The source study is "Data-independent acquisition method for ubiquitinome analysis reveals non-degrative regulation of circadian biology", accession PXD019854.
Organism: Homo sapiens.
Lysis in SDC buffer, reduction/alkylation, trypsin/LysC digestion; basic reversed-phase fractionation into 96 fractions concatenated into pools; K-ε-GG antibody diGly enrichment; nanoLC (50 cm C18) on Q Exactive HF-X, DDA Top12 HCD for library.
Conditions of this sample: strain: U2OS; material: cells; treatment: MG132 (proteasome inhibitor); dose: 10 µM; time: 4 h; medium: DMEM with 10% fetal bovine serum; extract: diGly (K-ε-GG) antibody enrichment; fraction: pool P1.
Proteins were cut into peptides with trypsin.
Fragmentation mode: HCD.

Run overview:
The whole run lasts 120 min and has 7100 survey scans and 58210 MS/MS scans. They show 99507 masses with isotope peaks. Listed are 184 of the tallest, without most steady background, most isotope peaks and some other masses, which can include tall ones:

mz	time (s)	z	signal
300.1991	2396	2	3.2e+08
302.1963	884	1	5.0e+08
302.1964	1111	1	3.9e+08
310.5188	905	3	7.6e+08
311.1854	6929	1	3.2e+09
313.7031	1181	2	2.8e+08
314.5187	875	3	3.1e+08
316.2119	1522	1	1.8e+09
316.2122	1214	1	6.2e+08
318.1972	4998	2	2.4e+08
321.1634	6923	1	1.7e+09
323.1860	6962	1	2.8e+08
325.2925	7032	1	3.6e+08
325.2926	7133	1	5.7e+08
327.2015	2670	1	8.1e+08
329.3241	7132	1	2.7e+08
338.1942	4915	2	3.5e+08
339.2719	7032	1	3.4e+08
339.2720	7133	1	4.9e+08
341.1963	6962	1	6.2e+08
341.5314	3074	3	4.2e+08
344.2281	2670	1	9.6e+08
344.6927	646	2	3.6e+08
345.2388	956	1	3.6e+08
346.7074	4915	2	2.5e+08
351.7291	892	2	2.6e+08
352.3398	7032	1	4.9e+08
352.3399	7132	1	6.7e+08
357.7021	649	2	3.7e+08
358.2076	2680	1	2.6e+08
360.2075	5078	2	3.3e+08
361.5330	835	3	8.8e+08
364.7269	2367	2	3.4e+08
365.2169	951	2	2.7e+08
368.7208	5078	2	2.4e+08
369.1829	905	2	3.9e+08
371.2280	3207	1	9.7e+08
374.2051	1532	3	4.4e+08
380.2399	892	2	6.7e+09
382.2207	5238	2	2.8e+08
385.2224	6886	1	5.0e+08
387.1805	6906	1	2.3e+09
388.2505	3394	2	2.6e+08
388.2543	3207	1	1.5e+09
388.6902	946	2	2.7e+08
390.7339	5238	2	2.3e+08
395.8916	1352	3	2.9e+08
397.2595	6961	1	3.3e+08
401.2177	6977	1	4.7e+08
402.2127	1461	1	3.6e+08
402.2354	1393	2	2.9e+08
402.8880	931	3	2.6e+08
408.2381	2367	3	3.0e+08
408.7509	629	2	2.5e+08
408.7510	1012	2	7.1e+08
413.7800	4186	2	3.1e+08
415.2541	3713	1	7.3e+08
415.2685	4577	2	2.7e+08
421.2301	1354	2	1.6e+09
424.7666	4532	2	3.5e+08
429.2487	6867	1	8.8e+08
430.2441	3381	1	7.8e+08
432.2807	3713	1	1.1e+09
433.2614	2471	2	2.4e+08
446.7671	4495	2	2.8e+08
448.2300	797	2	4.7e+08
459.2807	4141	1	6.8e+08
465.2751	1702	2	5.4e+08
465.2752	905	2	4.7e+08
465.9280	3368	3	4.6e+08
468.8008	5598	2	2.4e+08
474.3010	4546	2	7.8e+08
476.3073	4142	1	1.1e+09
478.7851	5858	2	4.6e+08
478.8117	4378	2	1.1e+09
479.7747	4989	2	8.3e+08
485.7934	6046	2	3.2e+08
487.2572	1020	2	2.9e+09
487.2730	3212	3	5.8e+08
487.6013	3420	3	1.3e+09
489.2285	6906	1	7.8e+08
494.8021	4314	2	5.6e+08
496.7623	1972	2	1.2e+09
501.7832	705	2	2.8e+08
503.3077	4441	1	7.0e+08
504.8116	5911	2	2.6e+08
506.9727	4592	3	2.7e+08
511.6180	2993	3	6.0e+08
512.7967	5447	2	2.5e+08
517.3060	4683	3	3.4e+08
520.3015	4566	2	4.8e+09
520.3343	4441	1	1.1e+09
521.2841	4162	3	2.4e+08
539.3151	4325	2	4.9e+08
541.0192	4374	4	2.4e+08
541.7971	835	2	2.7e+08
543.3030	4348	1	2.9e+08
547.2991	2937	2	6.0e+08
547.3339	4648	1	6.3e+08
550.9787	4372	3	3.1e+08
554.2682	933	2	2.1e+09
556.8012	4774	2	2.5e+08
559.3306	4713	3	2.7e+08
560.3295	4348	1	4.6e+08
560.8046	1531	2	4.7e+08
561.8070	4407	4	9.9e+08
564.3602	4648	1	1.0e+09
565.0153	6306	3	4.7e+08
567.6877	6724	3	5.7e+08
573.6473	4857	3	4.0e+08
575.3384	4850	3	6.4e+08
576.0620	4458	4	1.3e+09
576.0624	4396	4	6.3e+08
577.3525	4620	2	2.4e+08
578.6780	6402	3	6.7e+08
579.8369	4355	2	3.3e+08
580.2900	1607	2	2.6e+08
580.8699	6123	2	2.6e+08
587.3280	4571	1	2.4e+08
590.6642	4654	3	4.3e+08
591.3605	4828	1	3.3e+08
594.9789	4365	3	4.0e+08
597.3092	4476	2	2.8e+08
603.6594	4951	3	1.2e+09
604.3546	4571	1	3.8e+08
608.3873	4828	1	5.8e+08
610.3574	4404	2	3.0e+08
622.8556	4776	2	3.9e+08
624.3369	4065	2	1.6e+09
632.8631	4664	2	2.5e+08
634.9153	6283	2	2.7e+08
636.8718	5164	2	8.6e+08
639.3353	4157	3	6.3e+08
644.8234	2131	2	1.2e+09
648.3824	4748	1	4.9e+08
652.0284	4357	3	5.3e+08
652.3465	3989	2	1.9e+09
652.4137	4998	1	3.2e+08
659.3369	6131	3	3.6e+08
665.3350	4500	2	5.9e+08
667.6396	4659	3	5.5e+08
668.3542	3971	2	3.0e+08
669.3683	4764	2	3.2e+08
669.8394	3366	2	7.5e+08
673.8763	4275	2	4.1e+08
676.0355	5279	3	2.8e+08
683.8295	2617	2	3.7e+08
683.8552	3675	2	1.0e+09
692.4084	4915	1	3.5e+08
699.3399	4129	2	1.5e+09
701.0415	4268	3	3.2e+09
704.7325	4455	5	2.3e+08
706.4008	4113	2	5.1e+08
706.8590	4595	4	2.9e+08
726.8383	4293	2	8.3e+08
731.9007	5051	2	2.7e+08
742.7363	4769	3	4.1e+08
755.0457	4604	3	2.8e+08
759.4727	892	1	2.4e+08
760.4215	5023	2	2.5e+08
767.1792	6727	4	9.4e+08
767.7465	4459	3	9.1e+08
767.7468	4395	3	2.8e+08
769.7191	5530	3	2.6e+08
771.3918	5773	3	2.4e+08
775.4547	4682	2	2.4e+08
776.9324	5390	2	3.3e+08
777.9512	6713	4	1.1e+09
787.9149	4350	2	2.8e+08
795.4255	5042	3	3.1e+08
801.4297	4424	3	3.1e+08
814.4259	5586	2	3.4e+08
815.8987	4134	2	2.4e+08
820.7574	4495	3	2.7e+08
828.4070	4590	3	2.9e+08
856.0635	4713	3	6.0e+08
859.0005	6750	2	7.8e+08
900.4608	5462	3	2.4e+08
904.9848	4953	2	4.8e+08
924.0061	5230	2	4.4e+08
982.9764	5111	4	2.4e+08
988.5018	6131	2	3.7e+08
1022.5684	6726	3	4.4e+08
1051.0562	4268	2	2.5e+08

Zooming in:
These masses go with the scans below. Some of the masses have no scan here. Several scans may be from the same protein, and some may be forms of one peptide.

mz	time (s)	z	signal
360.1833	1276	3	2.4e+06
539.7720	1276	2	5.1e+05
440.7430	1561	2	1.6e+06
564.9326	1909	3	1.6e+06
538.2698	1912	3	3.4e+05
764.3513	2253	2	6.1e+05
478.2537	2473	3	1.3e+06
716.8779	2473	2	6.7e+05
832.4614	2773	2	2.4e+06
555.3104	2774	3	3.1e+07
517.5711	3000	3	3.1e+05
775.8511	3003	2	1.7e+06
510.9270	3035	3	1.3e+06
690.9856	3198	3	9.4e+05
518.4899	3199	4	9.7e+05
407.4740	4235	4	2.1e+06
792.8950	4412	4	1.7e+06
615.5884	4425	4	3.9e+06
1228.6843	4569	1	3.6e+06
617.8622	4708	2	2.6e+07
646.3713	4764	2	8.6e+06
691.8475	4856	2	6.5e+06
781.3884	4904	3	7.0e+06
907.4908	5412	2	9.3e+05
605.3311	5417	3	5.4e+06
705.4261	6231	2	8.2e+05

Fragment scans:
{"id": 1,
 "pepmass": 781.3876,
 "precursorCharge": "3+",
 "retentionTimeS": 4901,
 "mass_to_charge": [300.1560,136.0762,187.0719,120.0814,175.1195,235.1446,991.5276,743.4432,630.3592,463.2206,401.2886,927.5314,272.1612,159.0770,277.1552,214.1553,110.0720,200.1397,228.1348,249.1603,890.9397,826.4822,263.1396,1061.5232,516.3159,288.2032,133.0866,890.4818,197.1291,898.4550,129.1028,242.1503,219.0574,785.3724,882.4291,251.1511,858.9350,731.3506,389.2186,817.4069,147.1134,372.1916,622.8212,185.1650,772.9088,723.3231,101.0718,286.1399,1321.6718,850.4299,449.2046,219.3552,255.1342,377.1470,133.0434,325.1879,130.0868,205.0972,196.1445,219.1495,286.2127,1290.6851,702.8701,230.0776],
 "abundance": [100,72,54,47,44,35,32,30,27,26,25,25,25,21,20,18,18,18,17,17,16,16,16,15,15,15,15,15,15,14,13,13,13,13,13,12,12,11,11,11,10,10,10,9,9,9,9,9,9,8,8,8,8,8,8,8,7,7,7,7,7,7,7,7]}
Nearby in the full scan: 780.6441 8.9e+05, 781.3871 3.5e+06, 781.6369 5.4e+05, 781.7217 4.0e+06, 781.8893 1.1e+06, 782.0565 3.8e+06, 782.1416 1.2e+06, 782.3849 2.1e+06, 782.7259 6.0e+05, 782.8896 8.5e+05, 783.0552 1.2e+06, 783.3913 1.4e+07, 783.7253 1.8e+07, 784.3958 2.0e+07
Fragment assignments: imm(F) 120.0814, imm(Y) 136.0762, a2 159.0770, y1 175.1195, b2 187.0719, int LN-CO 200.1397, int FG 205.0972, int LN 228.1348, int DN 230.0776, int YV-CO 235.1446, int IY-CO 249.1603, int YV 263.1396, a3 272.1612, int IY 277.1552, y2 288.2032, b3 300.1560, int FGGD 377.1470, y3 401.2886, b4 463.2206, y4 516.3159, y5 630.3592, y11^2 702.8701, y6 743.4432, y14^2 817.4069, y7-CH4SO 826.4822, y15-CH4SO^2 858.9350, y15-NH3^2 882.4291, y7 890.4818, y15^2 890.9397, y8-CH4SO 927.5314, y8 991.5276, y10 1290.6851
Leading candidate: DAIYVFGGDNGK[GG]TM[Oxidation]LNDLLR [99%]
Source protein: Leucine-zipper-like transcriptional regulator 1 (LZTR1, Q8N653)
Likely also present: QLFLYLSAEYSTK, charge 2, m/z 781.91; its peaks: y1 147.1134, b2 242.1503, b3 389.2186, y7 785.3724, y8 898.4550, y9 1061.5232, y11 1321.6718

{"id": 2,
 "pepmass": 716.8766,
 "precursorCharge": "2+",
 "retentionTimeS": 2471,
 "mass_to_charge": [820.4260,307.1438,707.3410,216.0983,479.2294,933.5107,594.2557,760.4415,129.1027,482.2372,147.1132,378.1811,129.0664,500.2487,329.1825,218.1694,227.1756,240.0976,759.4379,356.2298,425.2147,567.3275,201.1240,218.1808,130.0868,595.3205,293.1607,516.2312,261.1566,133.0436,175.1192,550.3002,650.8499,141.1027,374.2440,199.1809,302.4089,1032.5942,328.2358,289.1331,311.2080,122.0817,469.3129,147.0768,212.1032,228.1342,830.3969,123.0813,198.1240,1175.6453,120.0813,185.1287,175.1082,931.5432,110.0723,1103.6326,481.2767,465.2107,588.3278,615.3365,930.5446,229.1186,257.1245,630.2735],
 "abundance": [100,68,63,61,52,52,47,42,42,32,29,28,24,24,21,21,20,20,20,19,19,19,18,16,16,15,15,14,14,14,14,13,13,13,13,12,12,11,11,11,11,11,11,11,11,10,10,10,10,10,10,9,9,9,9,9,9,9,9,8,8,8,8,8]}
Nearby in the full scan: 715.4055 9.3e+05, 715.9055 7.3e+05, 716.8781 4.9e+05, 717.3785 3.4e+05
Fragment assignments: y1-H2O 129.1027, y1-NH3 130.0868, imm(C(cam)) 133.0436, y1 147.1132, int IL-CO 199.1809, int LD-CO 201.1240, int IL 227.1756, int LD 229.1186, b2-H2O 240.0976, y2-H2O 289.1331, y2 307.1438, int K[GG]I-CO 328.2358, int K[GG]I 356.2298, y3 378.1811, int K[GG]IL 469.3129, y4 479.2294, b3-H2O 482.2372, b3 500.2487, y9^2 588.3278, y5 594.2557, b4-H2O 595.3205, y6 707.3410, y7 820.4260, y8 933.5107, y9 1175.6453
Leading candidate: EQK[GG]ILLDTAC[Carbamidomethyl]K [99%]
Source protein: WD repeat-containing protein 81 (WDR81, Q562E7)

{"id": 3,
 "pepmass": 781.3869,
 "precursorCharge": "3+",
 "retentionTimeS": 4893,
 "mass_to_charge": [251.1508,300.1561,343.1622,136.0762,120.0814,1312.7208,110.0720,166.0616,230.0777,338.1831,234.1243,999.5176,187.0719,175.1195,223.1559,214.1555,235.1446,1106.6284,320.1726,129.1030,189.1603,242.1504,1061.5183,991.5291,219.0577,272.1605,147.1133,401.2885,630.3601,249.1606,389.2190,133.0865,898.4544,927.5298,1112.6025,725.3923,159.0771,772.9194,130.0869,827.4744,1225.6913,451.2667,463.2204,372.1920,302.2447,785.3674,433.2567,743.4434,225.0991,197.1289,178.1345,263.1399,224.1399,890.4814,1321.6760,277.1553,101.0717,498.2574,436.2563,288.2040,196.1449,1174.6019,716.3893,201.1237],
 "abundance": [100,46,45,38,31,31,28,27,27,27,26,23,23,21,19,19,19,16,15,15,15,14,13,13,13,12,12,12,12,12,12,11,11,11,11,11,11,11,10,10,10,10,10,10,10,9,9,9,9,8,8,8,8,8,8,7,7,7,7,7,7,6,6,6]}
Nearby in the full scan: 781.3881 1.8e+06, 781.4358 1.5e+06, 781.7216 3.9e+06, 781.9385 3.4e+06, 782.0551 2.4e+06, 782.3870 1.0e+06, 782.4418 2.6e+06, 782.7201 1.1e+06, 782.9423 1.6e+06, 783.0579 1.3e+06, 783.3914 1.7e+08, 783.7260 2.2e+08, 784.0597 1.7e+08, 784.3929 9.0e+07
The same precursor as scan 1 and at about the same time. The peaks in common include scan 1's b4, y1, y2, y3, y5, y6, y7 and y8.
Fragment assignments: imm(F) 120.0814, imm(Y) 136.0762, a2 159.0771, y1 175.1195, b2 187.0719, int GGD 230.0777, a3 272.1605, y2 288.2040, b3 300.1561, int LND 343.1622, y3 401.2885, b4 463.2204, y5 630.3601, y6 743.4434, y7 890.4814, y8-CH4SO 927.5298, y8 991.5291
Leading candidate: DAIYVFGGDNGK[GG]TM[Oxidation]LNDLLR [99%]
Source protein: Leucine-zipper-like transcriptional regulator 1 (LZTR1, Q8N653)
Likely also present: QLFLYLSAEYSTK, charge 2, m/z 781.91; its peaks: y1 147.1133, b2 242.1504, b3 389.2190, y4 498.2574, y7 785.3674, y8 898.4544, y9 1061.5183, y10 1174.6019, y11 1321.6760

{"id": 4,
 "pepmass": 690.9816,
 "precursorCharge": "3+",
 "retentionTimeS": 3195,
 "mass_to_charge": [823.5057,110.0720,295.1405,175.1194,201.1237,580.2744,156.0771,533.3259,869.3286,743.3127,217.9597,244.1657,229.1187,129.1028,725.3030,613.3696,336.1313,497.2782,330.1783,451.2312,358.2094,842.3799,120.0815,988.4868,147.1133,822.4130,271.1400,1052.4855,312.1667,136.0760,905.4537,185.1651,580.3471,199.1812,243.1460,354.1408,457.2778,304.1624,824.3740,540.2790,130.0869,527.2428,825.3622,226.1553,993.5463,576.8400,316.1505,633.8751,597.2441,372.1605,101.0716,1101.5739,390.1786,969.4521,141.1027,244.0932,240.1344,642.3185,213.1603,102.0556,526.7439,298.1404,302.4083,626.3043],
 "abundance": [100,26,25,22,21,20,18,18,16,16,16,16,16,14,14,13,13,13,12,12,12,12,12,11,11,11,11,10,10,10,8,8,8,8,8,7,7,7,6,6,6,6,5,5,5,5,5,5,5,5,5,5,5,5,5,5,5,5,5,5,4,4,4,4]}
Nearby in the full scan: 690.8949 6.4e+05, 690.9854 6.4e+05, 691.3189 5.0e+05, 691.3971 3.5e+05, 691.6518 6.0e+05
Fragment assignments: imm(Q) 101.0716, a1 102.0556, imm(H) 110.0720, imm(F) 120.0815, y1 175.1194, y2 304.1624, b3-H2O 336.1313, b3 354.1408, b6^2 372.1605, int FNQ 390.1786, y3 451.2312, y4 580.2744, b5-H2O 597.2441, b6-H2O 725.3030, b6 743.3127, y5 822.4130, b7-H2O 824.3740, b7-NH3 825.3622, b7 842.3799, y6-CH4SO 905.4537, y6 969.4521, y7-CH4SO 1052.4855
Leading candidate: ESHFNQVIM[Oxidation]M[Oxidation]K[GG]EFER [90%]
Source protein: Leucine-zipper-like transcriptional regulator 1 (LZTR1, Q8N653)

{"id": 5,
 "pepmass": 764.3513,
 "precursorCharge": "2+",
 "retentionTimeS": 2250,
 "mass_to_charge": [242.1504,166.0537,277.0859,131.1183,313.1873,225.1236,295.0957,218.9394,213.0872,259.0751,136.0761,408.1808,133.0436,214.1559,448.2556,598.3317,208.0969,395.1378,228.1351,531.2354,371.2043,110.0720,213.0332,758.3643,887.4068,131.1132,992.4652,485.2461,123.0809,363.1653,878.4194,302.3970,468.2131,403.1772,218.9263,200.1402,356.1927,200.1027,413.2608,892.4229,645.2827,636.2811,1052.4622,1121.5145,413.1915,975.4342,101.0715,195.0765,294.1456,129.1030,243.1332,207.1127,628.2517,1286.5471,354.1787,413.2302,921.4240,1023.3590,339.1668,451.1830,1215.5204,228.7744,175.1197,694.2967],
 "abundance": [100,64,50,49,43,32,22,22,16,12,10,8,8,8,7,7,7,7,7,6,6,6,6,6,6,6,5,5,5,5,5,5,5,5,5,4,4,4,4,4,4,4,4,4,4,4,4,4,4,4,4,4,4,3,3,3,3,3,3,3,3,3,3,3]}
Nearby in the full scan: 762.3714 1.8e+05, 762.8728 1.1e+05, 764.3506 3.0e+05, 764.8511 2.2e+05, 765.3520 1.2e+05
Fragment assignments: imm(Q) 101.0715, imm(C(cam)) 133.0436, imm(Y) 136.0761, y1 166.0537, int QA 200.1027, int NL-CO 200.1402, a2 214.1559, b2-NH3 225.1236, int NL 228.1351, b2 242.1504, int LE 243.1332, y2-H2O 277.0859, y2 295.0957, b3 313.1873, int QNL 356.1927, int QAY 363.1653, int K[GG]Q 371.2043, int AYC[Carbamidomethyl] 395.1378, int C[Carbamidomethyl]K[GG] 403.1772, y3 408.1808, int K[GG]QN 485.2461, int C[Carbamidomethyl]K[GG]Q 531.2354, int K[GG]QNL 598.3317, b5 636.2811, int C[Carbamidomethyl]K[GG]QN 645.2827, int YC[Carbamidomethyl]K[GG]Q 694.2967, b6 878.4194, y6 892.4229, y7 1052.4622, y8 1215.5204, y9 1286.5471
Leading candidate: LQAYC[Carbamidomethyl]K[GG]QNLEM[Oxidation] [98%]
Source protein: Leucine-zipper-like transcriptional regulator 1 (LZTR1, Q8N653)

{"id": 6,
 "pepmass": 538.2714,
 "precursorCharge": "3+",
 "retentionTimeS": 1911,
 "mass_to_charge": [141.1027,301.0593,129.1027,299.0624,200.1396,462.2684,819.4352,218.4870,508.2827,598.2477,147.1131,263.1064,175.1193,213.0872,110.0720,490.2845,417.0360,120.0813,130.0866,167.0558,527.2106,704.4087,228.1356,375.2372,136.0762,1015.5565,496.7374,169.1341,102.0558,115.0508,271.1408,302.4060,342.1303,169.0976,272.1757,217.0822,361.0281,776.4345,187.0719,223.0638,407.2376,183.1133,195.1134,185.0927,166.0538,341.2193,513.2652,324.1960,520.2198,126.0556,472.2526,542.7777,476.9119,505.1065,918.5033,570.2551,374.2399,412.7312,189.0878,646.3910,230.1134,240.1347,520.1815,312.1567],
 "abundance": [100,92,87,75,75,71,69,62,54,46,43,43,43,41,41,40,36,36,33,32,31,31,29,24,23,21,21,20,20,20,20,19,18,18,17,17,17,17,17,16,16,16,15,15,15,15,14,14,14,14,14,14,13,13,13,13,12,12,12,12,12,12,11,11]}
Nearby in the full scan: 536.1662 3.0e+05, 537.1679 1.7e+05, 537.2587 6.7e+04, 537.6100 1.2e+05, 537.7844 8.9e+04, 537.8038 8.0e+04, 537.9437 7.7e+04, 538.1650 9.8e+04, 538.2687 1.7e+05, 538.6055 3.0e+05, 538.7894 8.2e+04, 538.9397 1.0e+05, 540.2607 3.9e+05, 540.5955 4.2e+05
Fragment assignments: imm(E) 102.0558, a2 141.1027, b2 169.0976, y1 175.1193, int PVD 312.1567, int PDE 342.1303, y3 375.2372, y4 462.2684, y8^2 508.2827, b6 527.2106, a7 570.2551, b7 598.2477, y5 704.4087, y6 819.4352, y7 918.5033, y8 1015.5565
Leading candidate: APDEGGAPVDK[GG]SSLR [99%]
Source protein: WD repeat-containing protein 81 (WDR81, Q562E7)

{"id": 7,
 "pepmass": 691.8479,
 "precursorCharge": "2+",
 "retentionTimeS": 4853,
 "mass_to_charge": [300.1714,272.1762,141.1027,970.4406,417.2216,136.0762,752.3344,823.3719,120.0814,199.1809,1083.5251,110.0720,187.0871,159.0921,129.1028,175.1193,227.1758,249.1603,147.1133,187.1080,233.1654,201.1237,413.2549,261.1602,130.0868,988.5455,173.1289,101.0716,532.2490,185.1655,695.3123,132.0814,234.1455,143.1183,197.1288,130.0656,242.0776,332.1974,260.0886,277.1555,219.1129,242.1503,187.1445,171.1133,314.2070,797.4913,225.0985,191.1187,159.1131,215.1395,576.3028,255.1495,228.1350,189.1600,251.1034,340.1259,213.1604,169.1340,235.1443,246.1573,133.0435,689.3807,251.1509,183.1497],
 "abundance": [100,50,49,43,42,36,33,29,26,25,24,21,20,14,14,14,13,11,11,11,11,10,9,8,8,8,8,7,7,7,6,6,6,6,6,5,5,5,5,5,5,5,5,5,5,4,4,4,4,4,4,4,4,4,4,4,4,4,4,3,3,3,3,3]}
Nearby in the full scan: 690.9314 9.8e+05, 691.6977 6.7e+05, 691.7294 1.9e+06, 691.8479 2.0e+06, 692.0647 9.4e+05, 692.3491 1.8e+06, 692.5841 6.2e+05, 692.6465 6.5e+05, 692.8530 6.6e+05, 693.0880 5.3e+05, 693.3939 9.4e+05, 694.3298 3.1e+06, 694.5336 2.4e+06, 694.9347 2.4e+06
Fragment assignments: imm(F) 120.0814, imm(Y) 136.0762, imm(W) 159.0921, y1 175.1193, int FA-CO 191.1187, int FA 219.1129, int IF-CO 233.1654, y2 246.1573, int IF 261.1602, a2 272.1762, b2 300.1714, int IFA 332.1974, b3 413.2549, y4 417.2216, y5 532.2490, y6 695.3123, y7 752.3344, y8 823.3719, y9 970.4406, y10 1083.5251
Leading candidate: LWIFAGYDGNAR [99%]
Source protein: Leucine-zipper-like transcriptional regulator 1 (LZTR1, Q8N653)

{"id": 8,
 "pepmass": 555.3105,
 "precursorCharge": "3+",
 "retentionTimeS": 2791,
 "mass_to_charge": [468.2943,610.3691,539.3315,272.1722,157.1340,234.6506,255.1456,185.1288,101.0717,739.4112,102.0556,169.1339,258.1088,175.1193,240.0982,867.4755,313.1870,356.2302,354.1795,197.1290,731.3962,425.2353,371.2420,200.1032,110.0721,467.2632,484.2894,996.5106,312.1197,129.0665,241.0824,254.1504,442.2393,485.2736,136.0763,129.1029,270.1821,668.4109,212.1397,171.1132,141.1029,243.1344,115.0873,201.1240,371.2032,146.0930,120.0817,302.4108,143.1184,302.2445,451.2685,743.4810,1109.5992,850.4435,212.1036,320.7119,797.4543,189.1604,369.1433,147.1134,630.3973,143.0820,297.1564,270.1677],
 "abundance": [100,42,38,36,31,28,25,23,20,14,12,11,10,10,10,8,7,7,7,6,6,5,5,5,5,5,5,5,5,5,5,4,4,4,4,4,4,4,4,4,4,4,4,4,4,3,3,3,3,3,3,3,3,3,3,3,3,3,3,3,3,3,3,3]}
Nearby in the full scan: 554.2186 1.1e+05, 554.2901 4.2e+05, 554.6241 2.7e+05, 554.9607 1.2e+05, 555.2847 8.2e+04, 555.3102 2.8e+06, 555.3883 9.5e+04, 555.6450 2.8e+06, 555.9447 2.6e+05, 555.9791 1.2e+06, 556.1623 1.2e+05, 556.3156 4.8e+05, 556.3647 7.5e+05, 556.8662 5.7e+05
Fragment assignments: imm(Q) 101.0717, imm(E) 102.0556, int AA-CO 115.0873, int AA 143.0820, a2 157.1340, int PV-CO 169.1339, y1 175.1193, b2 185.1288, int PV 197.1290, int AQ 200.1032, y4^2 234.6506, int EQ-H2O 240.0982, int LE 243.1344, y2-NH3 255.1456, int EQ 258.1088, y5^2 270.1677, y2 272.1722, b3 313.1870, int K[GG]L 356.2302, int QK[GG] 371.2032, y3 371.2420, y8-H2O^2 425.2353, int AQK[GG] 442.2393, y4-NH3 451.2685, int K[GG]LE-H2O 467.2632, y4 468.2943, int QK[GG]L 484.2894, int K[GG]LE 485.2736, y5 539.3315, y6 610.3691, b5 668.4109, y12-H2O^2 731.3962, y7 739.4112, b6 797.4543, y8-NH3 850.4435, y8 867.4755, y9 996.5106, y10 1109.5992
Leading candidate: LAQK[GG]LEQEAAPVPR [99%]
Source protein: Leucine-zipper-like transcriptional regulator 1 (LZTR1, Q8N653)

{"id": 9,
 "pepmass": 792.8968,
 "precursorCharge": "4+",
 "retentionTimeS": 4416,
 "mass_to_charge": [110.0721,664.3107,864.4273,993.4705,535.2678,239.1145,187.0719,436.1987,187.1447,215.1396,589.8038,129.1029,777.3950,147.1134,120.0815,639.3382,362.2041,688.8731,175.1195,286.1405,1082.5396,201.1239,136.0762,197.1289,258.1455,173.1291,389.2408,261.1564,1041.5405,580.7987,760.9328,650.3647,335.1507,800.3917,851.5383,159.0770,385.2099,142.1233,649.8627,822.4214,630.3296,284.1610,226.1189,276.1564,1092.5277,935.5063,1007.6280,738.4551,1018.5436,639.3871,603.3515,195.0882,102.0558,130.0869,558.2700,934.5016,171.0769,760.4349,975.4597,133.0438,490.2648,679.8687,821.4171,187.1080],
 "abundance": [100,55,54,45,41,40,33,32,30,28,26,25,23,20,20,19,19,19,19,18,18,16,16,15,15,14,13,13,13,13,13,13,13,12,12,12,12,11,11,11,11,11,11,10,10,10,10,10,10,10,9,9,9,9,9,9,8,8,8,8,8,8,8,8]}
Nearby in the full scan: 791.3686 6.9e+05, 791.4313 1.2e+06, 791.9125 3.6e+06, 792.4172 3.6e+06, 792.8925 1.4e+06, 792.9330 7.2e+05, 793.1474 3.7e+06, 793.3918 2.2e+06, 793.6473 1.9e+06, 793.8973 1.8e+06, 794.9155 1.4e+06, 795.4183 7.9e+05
Fragment assignments: imm(E) 102.0558, imm(H) 110.0721, imm(C(cam)) 133.0438, imm(Y) 136.0762, int TG 159.0770, int SL-CO 173.1291, y1 175.1195, int SL 201.1239, b2 239.1145, y2 335.1507, y3 436.1987, y4 535.2678, b5 558.2700, b10-H2O^2 580.7987, b10^2 589.8038, b11-H2O^2 630.3296, b11^2 639.3382, y5 664.3107, b12-H2O^2 679.8687, b12^2 688.8731, y6 777.3950, b7 800.3917, y7 864.4273, y8-H2O 975.4597, y8 993.4705, b9 1041.5405
Leading candidate: HTGYVIELQHVVK[GG]GPSGC[Carbamidomethyl]VESLEVTC[Carbamidomethyl]R [99%]
Source protein: Glutamine--tRNA ligase (QARS1, P47897)

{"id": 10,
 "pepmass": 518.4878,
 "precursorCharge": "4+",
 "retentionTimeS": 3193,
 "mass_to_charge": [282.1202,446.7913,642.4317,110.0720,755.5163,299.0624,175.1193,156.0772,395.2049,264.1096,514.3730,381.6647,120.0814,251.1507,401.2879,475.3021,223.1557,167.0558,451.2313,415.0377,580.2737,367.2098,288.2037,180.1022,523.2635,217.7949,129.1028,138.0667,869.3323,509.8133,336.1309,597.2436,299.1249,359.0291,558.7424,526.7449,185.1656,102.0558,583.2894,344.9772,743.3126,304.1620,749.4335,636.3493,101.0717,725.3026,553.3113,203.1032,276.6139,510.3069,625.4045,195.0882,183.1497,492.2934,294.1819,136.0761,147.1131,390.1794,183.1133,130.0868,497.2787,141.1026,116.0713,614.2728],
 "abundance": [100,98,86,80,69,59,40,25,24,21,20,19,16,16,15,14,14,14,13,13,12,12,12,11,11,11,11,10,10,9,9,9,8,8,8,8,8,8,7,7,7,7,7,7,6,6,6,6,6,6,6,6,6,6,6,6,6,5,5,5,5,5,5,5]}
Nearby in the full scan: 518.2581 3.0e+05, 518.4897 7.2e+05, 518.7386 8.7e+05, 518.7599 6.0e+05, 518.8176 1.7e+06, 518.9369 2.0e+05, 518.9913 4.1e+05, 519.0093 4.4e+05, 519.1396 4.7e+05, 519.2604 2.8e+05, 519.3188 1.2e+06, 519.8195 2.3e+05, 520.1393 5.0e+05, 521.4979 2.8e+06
Same neutral mass as scan 4, at another charge and at about the same time. The peaks in common include that scan's b6, y1, y2, y3 and y4.
Fragment assignments: imm(Q) 101.0717, a1 102.0558, imm(H) 110.0720, imm(F) 120.0814, y1 175.1193, b5-H2O^2 299.1249, y2 304.1620, b3-H2O 336.1309, int FNQ 390.1794, y3 451.2313, y7-CH4SO^2 526.7449, y7^2 558.7424, y4 580.2737, b5-H2O 597.2436, b6-H2O 725.3026, b6 743.3126
Leading candidate: ESHFNQVIM[Oxidation]M[Oxidation]K[GG]EFER [90%]
Source protein: Leucine-zipper-like transcriptional regulator 1 (LZTR1, Q8N653)

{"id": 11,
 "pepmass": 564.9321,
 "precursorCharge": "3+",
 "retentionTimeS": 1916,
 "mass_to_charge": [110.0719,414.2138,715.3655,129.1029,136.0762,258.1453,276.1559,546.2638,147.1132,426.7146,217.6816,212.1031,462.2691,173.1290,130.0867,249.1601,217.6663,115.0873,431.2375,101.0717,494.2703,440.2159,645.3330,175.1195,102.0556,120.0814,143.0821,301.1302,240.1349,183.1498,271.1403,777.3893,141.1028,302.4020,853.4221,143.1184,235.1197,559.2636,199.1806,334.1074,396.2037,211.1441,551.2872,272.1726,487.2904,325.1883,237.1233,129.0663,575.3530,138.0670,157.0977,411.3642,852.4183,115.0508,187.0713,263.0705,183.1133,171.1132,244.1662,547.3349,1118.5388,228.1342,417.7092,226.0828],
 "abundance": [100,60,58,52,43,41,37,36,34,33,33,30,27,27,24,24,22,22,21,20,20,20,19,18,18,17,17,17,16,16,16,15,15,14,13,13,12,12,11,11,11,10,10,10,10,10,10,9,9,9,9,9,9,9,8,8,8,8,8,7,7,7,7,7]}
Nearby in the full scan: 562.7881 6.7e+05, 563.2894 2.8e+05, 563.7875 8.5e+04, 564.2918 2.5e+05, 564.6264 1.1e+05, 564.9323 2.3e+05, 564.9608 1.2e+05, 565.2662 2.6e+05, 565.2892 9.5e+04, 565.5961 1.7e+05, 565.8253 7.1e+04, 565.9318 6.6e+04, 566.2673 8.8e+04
Fragment assignments: a2 115.0873, b2 143.0821, y1 175.1195, y4-NH3 414.2138, y4 431.2375, y5 546.2638, y6 645.3330, y9 1118.5388
Leading candidate: AAM[Oxidation]DAVC[Carbamidomethyl]AK[GG]VDAANR [90%]
Source protein: N-alpha-acetyltransferase 40 (NAA40, Q86UY6)

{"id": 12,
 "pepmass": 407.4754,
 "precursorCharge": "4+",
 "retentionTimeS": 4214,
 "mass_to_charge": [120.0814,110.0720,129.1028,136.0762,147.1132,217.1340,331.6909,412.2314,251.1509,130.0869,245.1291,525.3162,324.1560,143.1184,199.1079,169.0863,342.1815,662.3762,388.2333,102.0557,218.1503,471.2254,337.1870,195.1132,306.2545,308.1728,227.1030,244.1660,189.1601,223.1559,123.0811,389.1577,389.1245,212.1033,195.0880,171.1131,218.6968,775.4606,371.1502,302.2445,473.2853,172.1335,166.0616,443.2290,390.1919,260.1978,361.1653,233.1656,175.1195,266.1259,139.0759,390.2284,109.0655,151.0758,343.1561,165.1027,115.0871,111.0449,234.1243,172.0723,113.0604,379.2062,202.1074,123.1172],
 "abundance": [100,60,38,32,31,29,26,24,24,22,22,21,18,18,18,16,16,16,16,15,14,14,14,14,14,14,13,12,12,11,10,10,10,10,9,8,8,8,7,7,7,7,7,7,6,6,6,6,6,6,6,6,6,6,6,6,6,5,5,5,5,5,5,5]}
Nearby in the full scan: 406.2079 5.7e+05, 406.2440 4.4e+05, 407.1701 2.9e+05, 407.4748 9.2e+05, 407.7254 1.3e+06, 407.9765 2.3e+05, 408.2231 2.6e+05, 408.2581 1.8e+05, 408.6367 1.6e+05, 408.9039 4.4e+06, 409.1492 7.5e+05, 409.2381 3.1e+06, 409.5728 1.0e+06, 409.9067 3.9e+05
Fragment assignments: imm(E) 102.0557, imm(H) 110.0720, imm(F) 120.0814, y1-H2O 129.1028, y1-NH3 130.0869, int GI-CO 143.1184, y1 147.1132, int GI 171.1131, int NG 172.0723, int GH 195.0880, int PP 195.1132, int PE-CO 199.1079, int PN 212.1033, a2 217.1340, y2 218.1503, int LH-CO 223.1559, int PE 227.1030, b2 245.1291, int LH 251.1509, int GHA 266.1259, int HIG 308.1728, int PPE 324.1560, y6^2 331.6909, b3 342.1815, y7^2 388.2333, y4 412.2314, a4 443.2290, b4 471.2254, y9^2 473.2853, y5 525.3162, y6 662.3762, y7 775.4606
Leading candidate: FPPEPNGILHIGHAK [99%]
Source protein: Glutamine--tRNA ligase (QARS1, P47897)

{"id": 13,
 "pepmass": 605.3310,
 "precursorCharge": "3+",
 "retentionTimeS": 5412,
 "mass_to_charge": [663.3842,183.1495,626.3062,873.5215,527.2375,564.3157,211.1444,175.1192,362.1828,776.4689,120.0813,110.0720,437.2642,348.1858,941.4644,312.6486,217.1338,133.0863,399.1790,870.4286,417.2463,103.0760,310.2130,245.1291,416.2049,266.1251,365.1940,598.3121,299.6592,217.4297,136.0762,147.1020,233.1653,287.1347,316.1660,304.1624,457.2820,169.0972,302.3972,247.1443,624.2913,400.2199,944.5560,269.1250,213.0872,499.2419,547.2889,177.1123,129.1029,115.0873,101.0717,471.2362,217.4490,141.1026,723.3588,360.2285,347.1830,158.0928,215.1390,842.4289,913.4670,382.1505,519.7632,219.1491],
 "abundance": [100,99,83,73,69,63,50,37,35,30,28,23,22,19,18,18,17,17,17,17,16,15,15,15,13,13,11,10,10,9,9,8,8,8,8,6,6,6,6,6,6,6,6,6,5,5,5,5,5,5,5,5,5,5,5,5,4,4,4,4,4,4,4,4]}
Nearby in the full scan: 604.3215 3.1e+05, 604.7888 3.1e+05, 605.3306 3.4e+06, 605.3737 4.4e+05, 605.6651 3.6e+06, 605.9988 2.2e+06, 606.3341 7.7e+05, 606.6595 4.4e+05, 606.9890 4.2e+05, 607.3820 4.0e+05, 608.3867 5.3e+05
Fragment assignments: imm(Q) 101.0717, imm(H) 110.0720, imm(F) 120.0813, int AP-CO 141.1026, y1-NH3 158.0928, int AP 169.0972, y1 175.1192, int PI-CO 183.1495, int PI 211.1444, int PF-CO 217.1338, int VF-CO 219.1491, int PF 245.1291, int VF 247.1443, int HQ 266.1251, y2-NH3 287.1347, y2 304.1624, int PIV 310.2130, int PFA 316.1660, int IVF 360.2285, b6^2 362.1828, int HQV 365.1940, b3 399.1790, y3-NH3 400.2199, y3 417.2463, y7^2 437.2642, int PIVF 457.2820, b8^2 471.2362, a4 499.2419, b9^2 519.7632, b4 527.2375, y4-NH3 547.2889, y4 564.3157, a5 598.3121, b5 626.3062, y5 663.3842, b6 723.3588, y6 776.4689, a7 842.4289, b7 870.4286, y7 873.5215, a8 913.4670, b8 941.4644, y8 944.5560
Leading candidate: [Carbamidomethyl]-GFHQVPFAPIVFIER [50%]; alternatively GFH[Carbamidomethyl]QVPFAPIVFIER [20%]
The fragments leave the site open.
Source protein: Glutamine--tRNA ligase (QARS1, P47897), if the peptide is right

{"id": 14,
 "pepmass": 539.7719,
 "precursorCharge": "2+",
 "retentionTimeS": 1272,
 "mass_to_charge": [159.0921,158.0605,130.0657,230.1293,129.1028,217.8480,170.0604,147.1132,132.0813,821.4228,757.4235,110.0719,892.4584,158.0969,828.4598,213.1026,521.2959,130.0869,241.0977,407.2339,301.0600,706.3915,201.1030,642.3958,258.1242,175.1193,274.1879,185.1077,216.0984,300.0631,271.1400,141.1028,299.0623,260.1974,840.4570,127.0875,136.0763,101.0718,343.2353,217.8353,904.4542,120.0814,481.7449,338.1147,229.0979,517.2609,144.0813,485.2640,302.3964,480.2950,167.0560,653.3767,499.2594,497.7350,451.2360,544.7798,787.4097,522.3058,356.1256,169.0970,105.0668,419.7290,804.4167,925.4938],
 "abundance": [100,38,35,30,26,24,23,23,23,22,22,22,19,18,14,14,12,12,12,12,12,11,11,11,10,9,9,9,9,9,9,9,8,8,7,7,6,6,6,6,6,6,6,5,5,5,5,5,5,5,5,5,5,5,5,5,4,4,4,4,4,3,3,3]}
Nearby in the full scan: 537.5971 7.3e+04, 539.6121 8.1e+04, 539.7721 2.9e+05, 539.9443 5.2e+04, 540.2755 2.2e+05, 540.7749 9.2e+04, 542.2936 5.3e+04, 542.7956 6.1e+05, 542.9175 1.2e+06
Fragment assignments: y1-H2O 129.1028, y1-NH3 130.0869, y1 147.1132, imm(W) 159.0921, a2 230.1293, b2 258.1242, y2 260.1974, y3-CH4SO 343.2353, y3 407.2339, y5-CH4SO 642.3958, y5 706.3915, y6-CH4SO 757.4235, y6 821.4228, y7-CH4SO 828.4598, y7 892.4584
Leading candidate: WADGK[GG]M[Oxidation]IK [99%]
Source protein: Glutamine--tRNA ligase (QARS1, P47897)

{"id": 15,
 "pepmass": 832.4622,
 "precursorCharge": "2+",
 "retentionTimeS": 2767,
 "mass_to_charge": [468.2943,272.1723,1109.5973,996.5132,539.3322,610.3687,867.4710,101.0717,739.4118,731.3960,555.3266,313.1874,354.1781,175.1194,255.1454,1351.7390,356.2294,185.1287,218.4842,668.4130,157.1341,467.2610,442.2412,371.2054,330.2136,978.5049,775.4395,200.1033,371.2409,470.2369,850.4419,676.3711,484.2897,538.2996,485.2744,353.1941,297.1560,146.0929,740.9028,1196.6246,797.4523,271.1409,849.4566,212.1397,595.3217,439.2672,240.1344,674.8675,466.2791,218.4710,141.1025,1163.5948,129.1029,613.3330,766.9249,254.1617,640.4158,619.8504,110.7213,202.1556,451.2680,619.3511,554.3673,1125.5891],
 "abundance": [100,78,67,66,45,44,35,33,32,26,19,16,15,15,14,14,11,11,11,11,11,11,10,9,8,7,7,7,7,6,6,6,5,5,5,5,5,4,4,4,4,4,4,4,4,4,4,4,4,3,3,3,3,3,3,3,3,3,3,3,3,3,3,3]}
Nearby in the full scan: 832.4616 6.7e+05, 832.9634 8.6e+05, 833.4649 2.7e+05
Same neutral mass as scan 8, in a different charge state and at about the same time. Shared peaks include scan 8's y3, y4, y5, y6, y7, y8, y9 and y10.
Fragment assignments: imm(Q) 101.0717, a2 157.1341, y1 175.1194, b2 185.1287, int AQ 200.1033, int AAP 240.1344, y2-H2O 254.1617, y2-NH3 255.1454, y2 272.1723, b3 313.1874, int K[GG]L 356.2294, int QK[GG] 371.2054, y3 371.2409, int AQK[GG] 442.2412, y4-NH3 451.2680, int K[GG]LE-H2O 467.2610, y4 468.2943, int QK[GG]L 484.2897, int K[GG]LE 485.2744, b4-NH3 538.2996, y5 539.3322, b4 555.3266, y6 610.3687, int QK[GG]LE 613.3330, a5 640.4158, b5 668.4130, y11^2 676.3711, y12-H2O^2 731.3960, y7 739.4118, b6 797.4523, y8-H2O 849.4566, y8-NH3 850.4419, y8 867.4710, y9-H2O 978.5049, y9 996.5132, y10 1109.5973, b9 1125.5891, b10 1196.6246, y11 1351.7390
Leading candidate: LAQK[GG]LEQEAAPVPR [99%]
Source protein: Leucine-zipper-like transcriptional regulator 1 (LZTR1, Q8N653)

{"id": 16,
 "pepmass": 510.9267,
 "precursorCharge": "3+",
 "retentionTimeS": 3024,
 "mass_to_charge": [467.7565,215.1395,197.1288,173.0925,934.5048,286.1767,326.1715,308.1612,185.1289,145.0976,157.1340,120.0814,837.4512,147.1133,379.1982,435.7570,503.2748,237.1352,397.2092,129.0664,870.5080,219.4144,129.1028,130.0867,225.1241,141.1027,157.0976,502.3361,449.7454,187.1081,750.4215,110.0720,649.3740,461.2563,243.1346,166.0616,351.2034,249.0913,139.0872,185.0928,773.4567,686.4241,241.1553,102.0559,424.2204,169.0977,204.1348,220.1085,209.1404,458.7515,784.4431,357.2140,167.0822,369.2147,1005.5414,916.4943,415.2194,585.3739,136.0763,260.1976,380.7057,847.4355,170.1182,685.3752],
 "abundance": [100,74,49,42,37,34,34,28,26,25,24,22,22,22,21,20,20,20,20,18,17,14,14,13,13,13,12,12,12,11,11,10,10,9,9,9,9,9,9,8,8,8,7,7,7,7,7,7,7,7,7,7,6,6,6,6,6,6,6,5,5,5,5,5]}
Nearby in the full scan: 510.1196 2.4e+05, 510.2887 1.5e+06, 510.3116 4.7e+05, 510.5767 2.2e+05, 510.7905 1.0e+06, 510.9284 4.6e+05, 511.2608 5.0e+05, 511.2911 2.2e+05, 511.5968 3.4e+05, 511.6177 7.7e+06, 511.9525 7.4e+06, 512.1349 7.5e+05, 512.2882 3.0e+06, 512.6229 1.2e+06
Fragment assignments: imm(E) 102.0559, imm(F) 120.0814, y1-H2O 129.1028, y1-NH3 130.0867, imm(Y) 136.0763, y1 147.1133, b2-CH4SO 185.0928, y2-NH3 187.1081, y2 204.1348, b2 249.0913, y4 424.2204
Leading candidate: TM[Oxidation]VQLFEK[GG]GYGK [90%]
Source protein: Signal recognition particle receptor subunit alpha (SRPRA, P08240)

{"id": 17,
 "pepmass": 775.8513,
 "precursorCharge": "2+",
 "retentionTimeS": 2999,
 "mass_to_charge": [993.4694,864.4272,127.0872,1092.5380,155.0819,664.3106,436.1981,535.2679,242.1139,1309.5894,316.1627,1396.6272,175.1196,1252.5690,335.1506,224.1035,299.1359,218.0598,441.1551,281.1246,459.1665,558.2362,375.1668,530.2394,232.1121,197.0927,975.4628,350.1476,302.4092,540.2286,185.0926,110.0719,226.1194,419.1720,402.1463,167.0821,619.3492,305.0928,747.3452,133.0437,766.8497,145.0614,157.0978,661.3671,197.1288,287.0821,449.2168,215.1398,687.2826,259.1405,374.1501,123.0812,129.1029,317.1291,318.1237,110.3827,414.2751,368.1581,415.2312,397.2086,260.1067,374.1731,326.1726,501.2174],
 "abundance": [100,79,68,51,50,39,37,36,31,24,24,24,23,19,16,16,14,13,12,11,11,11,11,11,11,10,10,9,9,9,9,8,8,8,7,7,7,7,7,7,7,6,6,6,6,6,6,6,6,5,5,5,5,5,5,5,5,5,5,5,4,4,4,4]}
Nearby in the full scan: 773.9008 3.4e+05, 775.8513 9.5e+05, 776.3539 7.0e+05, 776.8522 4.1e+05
Compared with scan 9, this peptide measures about 1617.87 Da lighter. Recurring here: scan 9's y1, y2, y3, y4, y5, y7 and y8.
Fragment assignments: a2 127.0872, imm(C(cam)) 133.0437, int SG 145.0614, b2 155.0819, int PS-CO 157.0978, int PS-H2O 167.0821, y1 175.1196, int PS 185.0926, int GC[Carbamidomethyl] 218.0598, b3-H2O 224.1035, int C[Carbamidomethyl]V-CO 232.1121, b3 242.1139, int C[Carbamidomethyl]V 260.1067, b4-H2O 281.1246, int SGC[Carbamidomethyl]-H2O 287.0821, b4 299.1359, int SGC[Carbamidomethyl] 305.0928, int GC[Carbamidomethyl]V 317.1291, y2-NH3 318.1237, y2 335.1506, int PSGC[Carbamidomethyl] 402.1463, y3-NH3 419.1720, y3 436.1981, b5-H2O 441.1551, b5 459.1665, int PSGC[Carbamidomethyl]V 501.2174, a6 530.2394, y4 535.2679, b6-H2O 540.2286, b6 558.2362, y5 664.3106, b7 687.2826, y13^2 747.3452, p-H2O^2 766.8497, y7 864.4272, y8-H2O 975.4628, y8 993.4694, y9 1092.5380, y10 1252.5690, y11 1309.5894, y12 1396.6272
Leading candidate: GPSGC[Carbamidomethyl]VESLEVTC[Carbamidomethyl]R [99%]
Source protein: Glutamine--tRNA ligase (QARS1, P47897)

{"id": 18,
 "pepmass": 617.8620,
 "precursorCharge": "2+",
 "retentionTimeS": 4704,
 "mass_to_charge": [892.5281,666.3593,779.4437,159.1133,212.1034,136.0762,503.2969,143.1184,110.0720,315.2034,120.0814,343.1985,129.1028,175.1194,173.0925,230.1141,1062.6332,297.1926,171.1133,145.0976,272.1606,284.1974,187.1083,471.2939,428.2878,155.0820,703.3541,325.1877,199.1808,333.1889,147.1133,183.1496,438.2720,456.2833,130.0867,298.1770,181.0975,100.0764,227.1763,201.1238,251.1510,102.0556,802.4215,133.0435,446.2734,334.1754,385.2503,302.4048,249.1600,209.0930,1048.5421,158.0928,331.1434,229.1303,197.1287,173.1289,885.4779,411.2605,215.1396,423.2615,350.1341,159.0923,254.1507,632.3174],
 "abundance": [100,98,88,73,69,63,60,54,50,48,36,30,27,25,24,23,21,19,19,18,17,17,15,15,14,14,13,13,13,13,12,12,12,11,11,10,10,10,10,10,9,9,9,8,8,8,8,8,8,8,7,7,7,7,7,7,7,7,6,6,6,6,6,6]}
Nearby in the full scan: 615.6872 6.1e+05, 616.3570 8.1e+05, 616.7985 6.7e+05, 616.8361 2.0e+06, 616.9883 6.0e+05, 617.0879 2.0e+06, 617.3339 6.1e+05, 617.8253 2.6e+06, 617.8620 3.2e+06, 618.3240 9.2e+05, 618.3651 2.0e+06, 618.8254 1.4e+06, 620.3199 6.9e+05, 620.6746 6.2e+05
Fragment assignments: imm(Y) 136.0762, int GI-CO 143.1184, a2 145.0976, b2-H2O 155.0820, y1-NH3 158.0928, int GI 171.1133, b2 173.0925, y1 175.1194, int IL-CO 199.1808, b3-H2O 212.1034, int IL 227.1763, b3 230.1141, int TGI-H2O 254.1507, int TGI 272.1606, int GIL 284.1974, a4 315.2034, b4-H2O 325.1877, y3 333.1889, int LYG 334.1754, b4 343.1985, a5 428.2878, b5-H2O 438.2720, y4 446.2734, b5 456.2833, y5 503.2969, y6 666.3593, y7 779.4437, y8 892.5281, y10 1062.6332
Leading candidate: ATGILLYGLASR [99%]
Source protein: Glutamine--tRNA ligase (QARS1, P47897)

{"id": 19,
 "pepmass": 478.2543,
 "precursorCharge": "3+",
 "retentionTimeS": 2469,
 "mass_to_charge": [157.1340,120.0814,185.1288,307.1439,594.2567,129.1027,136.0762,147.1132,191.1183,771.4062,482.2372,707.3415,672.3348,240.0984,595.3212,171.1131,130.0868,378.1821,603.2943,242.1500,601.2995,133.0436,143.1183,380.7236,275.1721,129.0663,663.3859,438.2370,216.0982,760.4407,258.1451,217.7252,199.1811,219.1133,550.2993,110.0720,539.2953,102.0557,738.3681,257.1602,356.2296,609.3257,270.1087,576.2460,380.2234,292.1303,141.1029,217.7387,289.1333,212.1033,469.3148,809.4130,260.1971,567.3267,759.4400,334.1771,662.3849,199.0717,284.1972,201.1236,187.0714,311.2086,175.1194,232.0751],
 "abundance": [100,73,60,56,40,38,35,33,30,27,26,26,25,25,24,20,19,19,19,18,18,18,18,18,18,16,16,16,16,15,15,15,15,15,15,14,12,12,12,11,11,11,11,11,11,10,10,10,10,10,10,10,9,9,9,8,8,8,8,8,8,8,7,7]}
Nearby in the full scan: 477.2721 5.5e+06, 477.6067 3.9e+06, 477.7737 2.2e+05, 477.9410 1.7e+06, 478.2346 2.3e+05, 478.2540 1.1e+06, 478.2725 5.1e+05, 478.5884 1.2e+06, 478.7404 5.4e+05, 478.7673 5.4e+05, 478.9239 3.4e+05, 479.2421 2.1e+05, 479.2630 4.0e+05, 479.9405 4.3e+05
Same neutral mass as scan 2, at another charge and at about the same time. The peaks in common include scan 2's y1, y2, y3, y5 and y6.
Fragment assignments: a1 102.0557, y1-H2O 129.1027, y1-NH3 130.0868, imm(C(cam)) 133.0436, y1 147.1132, b2-H2O 240.0984, y2-H2O 289.1333, y2 307.1439, y3 378.1821, int K[GG]IL 469.3148, b3-H2O 482.2372, y5-H2O 576.2460, y5 594.2567, b4-H2O 595.3212, y6 707.3415
Leading candidate: EQK[GG]ILLDTAC[Carbamidomethyl]K [99%]
Source protein: WD repeat-containing protein 81 (WDR81, Q562E7)

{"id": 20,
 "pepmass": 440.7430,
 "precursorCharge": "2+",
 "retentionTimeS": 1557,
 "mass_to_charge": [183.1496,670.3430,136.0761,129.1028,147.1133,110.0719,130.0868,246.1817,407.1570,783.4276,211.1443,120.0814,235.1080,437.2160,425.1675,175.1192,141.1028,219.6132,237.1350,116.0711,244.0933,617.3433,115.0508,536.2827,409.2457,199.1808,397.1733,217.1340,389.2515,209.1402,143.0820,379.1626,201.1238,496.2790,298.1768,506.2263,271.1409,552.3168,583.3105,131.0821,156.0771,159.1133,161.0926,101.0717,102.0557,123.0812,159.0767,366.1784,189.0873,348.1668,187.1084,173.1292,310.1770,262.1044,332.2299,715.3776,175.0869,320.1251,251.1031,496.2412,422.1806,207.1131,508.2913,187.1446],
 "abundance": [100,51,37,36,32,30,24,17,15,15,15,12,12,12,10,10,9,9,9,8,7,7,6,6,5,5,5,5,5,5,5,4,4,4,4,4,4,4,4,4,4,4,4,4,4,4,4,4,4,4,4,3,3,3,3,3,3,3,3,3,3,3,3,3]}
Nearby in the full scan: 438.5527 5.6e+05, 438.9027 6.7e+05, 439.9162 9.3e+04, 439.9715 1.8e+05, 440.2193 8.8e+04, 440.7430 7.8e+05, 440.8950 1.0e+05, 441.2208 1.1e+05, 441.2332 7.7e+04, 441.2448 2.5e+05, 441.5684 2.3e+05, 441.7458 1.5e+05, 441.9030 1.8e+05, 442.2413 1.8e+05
Fragment assignments: y1-H2O 129.1028, y1-NH3 130.0868, imm(Y) 136.0761, y1 147.1133, int IS-CO 173.1292, a2 183.1496, int IS 201.1238, b2 211.1443, int SSS-H2O 244.0933, y2 246.1817, int SY 251.1031, int SSS 262.1044, b3 298.1768, y3 409.2457, int SSSY 425.1675, y4 496.2790, y5 583.3105, y6 670.3430, y7 783.4276
Leading candidate: PISSSYVK [90%]

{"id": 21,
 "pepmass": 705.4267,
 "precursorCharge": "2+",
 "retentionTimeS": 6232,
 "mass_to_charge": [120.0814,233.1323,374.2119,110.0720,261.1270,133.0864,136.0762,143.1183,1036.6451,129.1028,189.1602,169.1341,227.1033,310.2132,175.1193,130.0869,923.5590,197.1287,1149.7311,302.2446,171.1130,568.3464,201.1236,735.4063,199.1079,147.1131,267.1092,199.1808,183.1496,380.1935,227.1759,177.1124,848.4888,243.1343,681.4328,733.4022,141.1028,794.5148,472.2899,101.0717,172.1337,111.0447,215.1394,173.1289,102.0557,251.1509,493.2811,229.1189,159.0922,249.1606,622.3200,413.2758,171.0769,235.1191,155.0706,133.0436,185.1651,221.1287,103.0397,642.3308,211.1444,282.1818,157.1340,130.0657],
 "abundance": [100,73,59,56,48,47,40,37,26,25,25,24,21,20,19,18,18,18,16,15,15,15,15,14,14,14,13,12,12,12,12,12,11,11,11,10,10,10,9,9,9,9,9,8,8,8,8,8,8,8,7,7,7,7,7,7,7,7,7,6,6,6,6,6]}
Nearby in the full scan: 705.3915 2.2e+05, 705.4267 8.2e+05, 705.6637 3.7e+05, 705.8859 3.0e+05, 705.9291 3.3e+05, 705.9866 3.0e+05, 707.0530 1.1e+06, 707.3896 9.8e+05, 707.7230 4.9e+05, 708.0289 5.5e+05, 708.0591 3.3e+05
Fragment assignments: -
Leading candidate: no confident match

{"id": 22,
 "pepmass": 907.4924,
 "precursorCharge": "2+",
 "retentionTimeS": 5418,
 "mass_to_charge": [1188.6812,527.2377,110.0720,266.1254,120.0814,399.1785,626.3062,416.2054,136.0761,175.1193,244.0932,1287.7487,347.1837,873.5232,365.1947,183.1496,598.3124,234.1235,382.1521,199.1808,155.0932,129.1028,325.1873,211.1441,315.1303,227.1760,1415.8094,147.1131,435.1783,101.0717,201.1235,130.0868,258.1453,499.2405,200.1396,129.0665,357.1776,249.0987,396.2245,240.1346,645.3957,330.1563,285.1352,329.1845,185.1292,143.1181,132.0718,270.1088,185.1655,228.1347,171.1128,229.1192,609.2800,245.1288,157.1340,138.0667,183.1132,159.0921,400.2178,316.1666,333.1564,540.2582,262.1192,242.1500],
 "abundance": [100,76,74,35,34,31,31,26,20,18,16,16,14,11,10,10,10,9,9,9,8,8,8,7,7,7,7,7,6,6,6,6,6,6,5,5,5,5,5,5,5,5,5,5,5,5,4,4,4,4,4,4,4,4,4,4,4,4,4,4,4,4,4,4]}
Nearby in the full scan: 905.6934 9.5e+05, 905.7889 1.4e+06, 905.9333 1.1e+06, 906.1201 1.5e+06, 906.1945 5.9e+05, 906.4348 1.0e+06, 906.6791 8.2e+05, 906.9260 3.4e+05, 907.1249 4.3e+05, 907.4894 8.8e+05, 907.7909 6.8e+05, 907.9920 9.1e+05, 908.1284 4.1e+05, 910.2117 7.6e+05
Fragment assignments: imm(Q) 101.0717, imm(H) 110.0720, imm(F) 120.0814, y1 175.1193, int PI-CO 183.1496, int QV-CO 200.1396, int PI 211.1441, int QV 228.1347, a2 234.1235, int PF 245.1288, b2 262.1192, int HQ 266.1254, int FH 285.1352, int PFA 316.1666, int QVP 325.1873, int HQV 365.1947, b3 399.1785, y3-NH3 400.2178, a4 499.2405, b4 527.2377, a5 598.3124, b5-NH3 609.2800, b5 626.3062, y7 873.5232, y10 1188.6812, y11 1287.7487, y12 1415.8094
Leading candidate: [Carbamidomethyl]-GFHQVPFAPIVFIER [30%]; alternatively GFH[Carbamidomethyl]QVPFAPIVFIER [5%]
The fragments leave the site open.
Source protein: Glutamine--tRNA ligase (QARS1, P47897), if the peptide is right

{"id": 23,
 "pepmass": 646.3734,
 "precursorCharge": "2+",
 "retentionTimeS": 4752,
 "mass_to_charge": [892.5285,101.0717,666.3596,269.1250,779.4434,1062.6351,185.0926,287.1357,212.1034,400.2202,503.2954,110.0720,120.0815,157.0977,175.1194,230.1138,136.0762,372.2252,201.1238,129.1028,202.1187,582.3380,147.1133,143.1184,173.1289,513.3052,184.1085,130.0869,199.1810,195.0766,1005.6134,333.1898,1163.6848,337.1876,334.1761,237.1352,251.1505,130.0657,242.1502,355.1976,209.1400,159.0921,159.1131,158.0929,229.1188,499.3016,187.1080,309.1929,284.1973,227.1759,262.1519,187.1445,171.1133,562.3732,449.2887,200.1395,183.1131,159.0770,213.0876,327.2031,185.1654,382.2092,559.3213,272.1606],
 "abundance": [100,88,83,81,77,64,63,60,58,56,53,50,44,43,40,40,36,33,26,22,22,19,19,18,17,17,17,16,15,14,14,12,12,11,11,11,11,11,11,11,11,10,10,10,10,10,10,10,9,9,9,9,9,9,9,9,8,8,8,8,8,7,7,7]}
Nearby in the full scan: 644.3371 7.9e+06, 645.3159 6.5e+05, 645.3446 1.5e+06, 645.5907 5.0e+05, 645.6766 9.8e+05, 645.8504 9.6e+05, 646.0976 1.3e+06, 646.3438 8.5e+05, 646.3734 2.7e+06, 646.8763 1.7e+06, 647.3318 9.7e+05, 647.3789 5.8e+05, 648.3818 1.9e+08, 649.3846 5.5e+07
Relative to scan 18, this peptide measures about 57.02 Da heavier. Recurring here: that scan's y1, y3, y5, y6, y7, y8 and y10. Moved by the same mass: scan 18's b2 to 230.1138, b3 to 287.1357, b4 to 400.2202, b5 to 513.3052.
Fragment assignments: a1 101.0717, imm(Y) 136.0762, int GI-CO 143.1184, y1-NH3 158.0929, int TG 159.0770, int GI 171.1133, y1 175.1194, int IL-CO 199.1810, a2 202.1187, b2-H2O 212.1034, int IL 227.1759, b2 230.1138, int GLA 242.1502, y2 262.1519, b3-H2O 269.1250, int TGI 272.1606, int GIL 284.1973, b3 287.1357, y3 333.1898, int LYG 334.1761, a4 372.2252, b4-H2O 382.2092, b4 400.2202, y5 503.2954, b5 513.3052, y6 666.3596, y7 779.4434, y8 892.5285, y9 1005.6134, y10 1062.6351, y11 1163.6848
Leading candidate: [Carbamidomethyl]-ATGILLYGLASR [90%]
Source protein: Glutamine--tRNA ligase (QARS1, P47897)

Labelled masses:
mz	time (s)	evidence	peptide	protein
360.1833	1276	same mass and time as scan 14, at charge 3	WADGK[GG]M[Oxidation]IK	QARS1
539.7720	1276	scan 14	WADGK[GG]M[Oxidation]IK	QARS1
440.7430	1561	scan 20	PISSSYVK	-
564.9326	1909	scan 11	AAM[Oxidation]DAVC[Carbamidomethyl]AK[GG]VDAANR	NAA40
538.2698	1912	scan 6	APDEGGAPVDK[GG]SSLR	WDR81
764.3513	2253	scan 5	LQAYC[Carbamidomethyl]K[GG]QNLEM[Oxidation]	LZTR1
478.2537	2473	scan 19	EQK[GG]ILLDTAC[Carbamidomethyl]K	WDR81
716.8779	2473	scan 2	EQK[GG]ILLDTAC[Carbamidomethyl]K	WDR81
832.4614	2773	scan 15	LAQK[GG]LEQEAAPVPR	LZTR1
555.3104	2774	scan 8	LAQK[GG]LEQEAAPVPR	LZTR1
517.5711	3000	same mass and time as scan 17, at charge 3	GPSGC[Carbamidomethyl]VESLEVTC[Carbamidomethyl]R	QARS1
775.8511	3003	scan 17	GPSGC[Carbamidomethyl]VESLEVTC[Carbamidomethyl]R	QARS1
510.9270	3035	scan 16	TM[Oxidation]VQLFEK[GG]GYGK	SRPRA
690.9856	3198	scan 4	ESHFNQVIM[Oxidation]M[Oxidation]K[GG]EFER	LZTR1
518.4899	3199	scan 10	ESHFNQVIM[Oxidation]M[Oxidation]K[GG]EFER	LZTR1
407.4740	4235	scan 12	FPPEPNGILHIGHAK	QARS1
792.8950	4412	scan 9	HTGYVIELQHVVK[GG]GPSGC[Carbamidomethyl]VESLEVTC[Carbamidomethyl]R	QARS1
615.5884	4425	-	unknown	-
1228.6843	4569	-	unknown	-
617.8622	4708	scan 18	ATGILLYGLASR	QARS1
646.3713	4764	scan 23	[Carbamidomethyl]-ATGILLYGLASR	QARS1
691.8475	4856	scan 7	LWIFAGYDGNAR	LZTR1
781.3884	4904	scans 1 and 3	DAIYVFGGDNGK[GG]TM[Oxidation]LNDLLR	LZTR1
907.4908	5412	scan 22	[Carbamidomethyl]-GFHQVPFAPIVFIER (only a guess)	QARS1, if the peptide is right
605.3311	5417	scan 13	[Carbamidomethyl]-GFHQVPFAPIVFIER (uncertain)	QARS1, if the peptide is right
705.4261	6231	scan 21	unknown	-

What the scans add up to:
- Scans 1, 3, 4, 5, 7, 8, 10 and 15: 5 peptides of Leucine-zipper-like transcriptional regulator 1 (LZTR1, Q8N653). These scans cover residues 78-97, 187-198, 481-494, 605-619 and 756-766 of its 840 residues.
- Scans 2, 6 and 19: 2 peptides of WD repeat-containing protein 81 (WDR81, Q562E7). These scans cover residues 1124-1138 and 1217-1227 of its 1941 residues.
- Scans 9, 12, 14, 17, 18 and 23: 5 peptides of Glutamine--tRNA ligase (QARS1, P47897). These scans cover residues 51-62, 159-166, 268-282 and 640-666 of its 775 residues. Scans 13 and 22 may belong here too.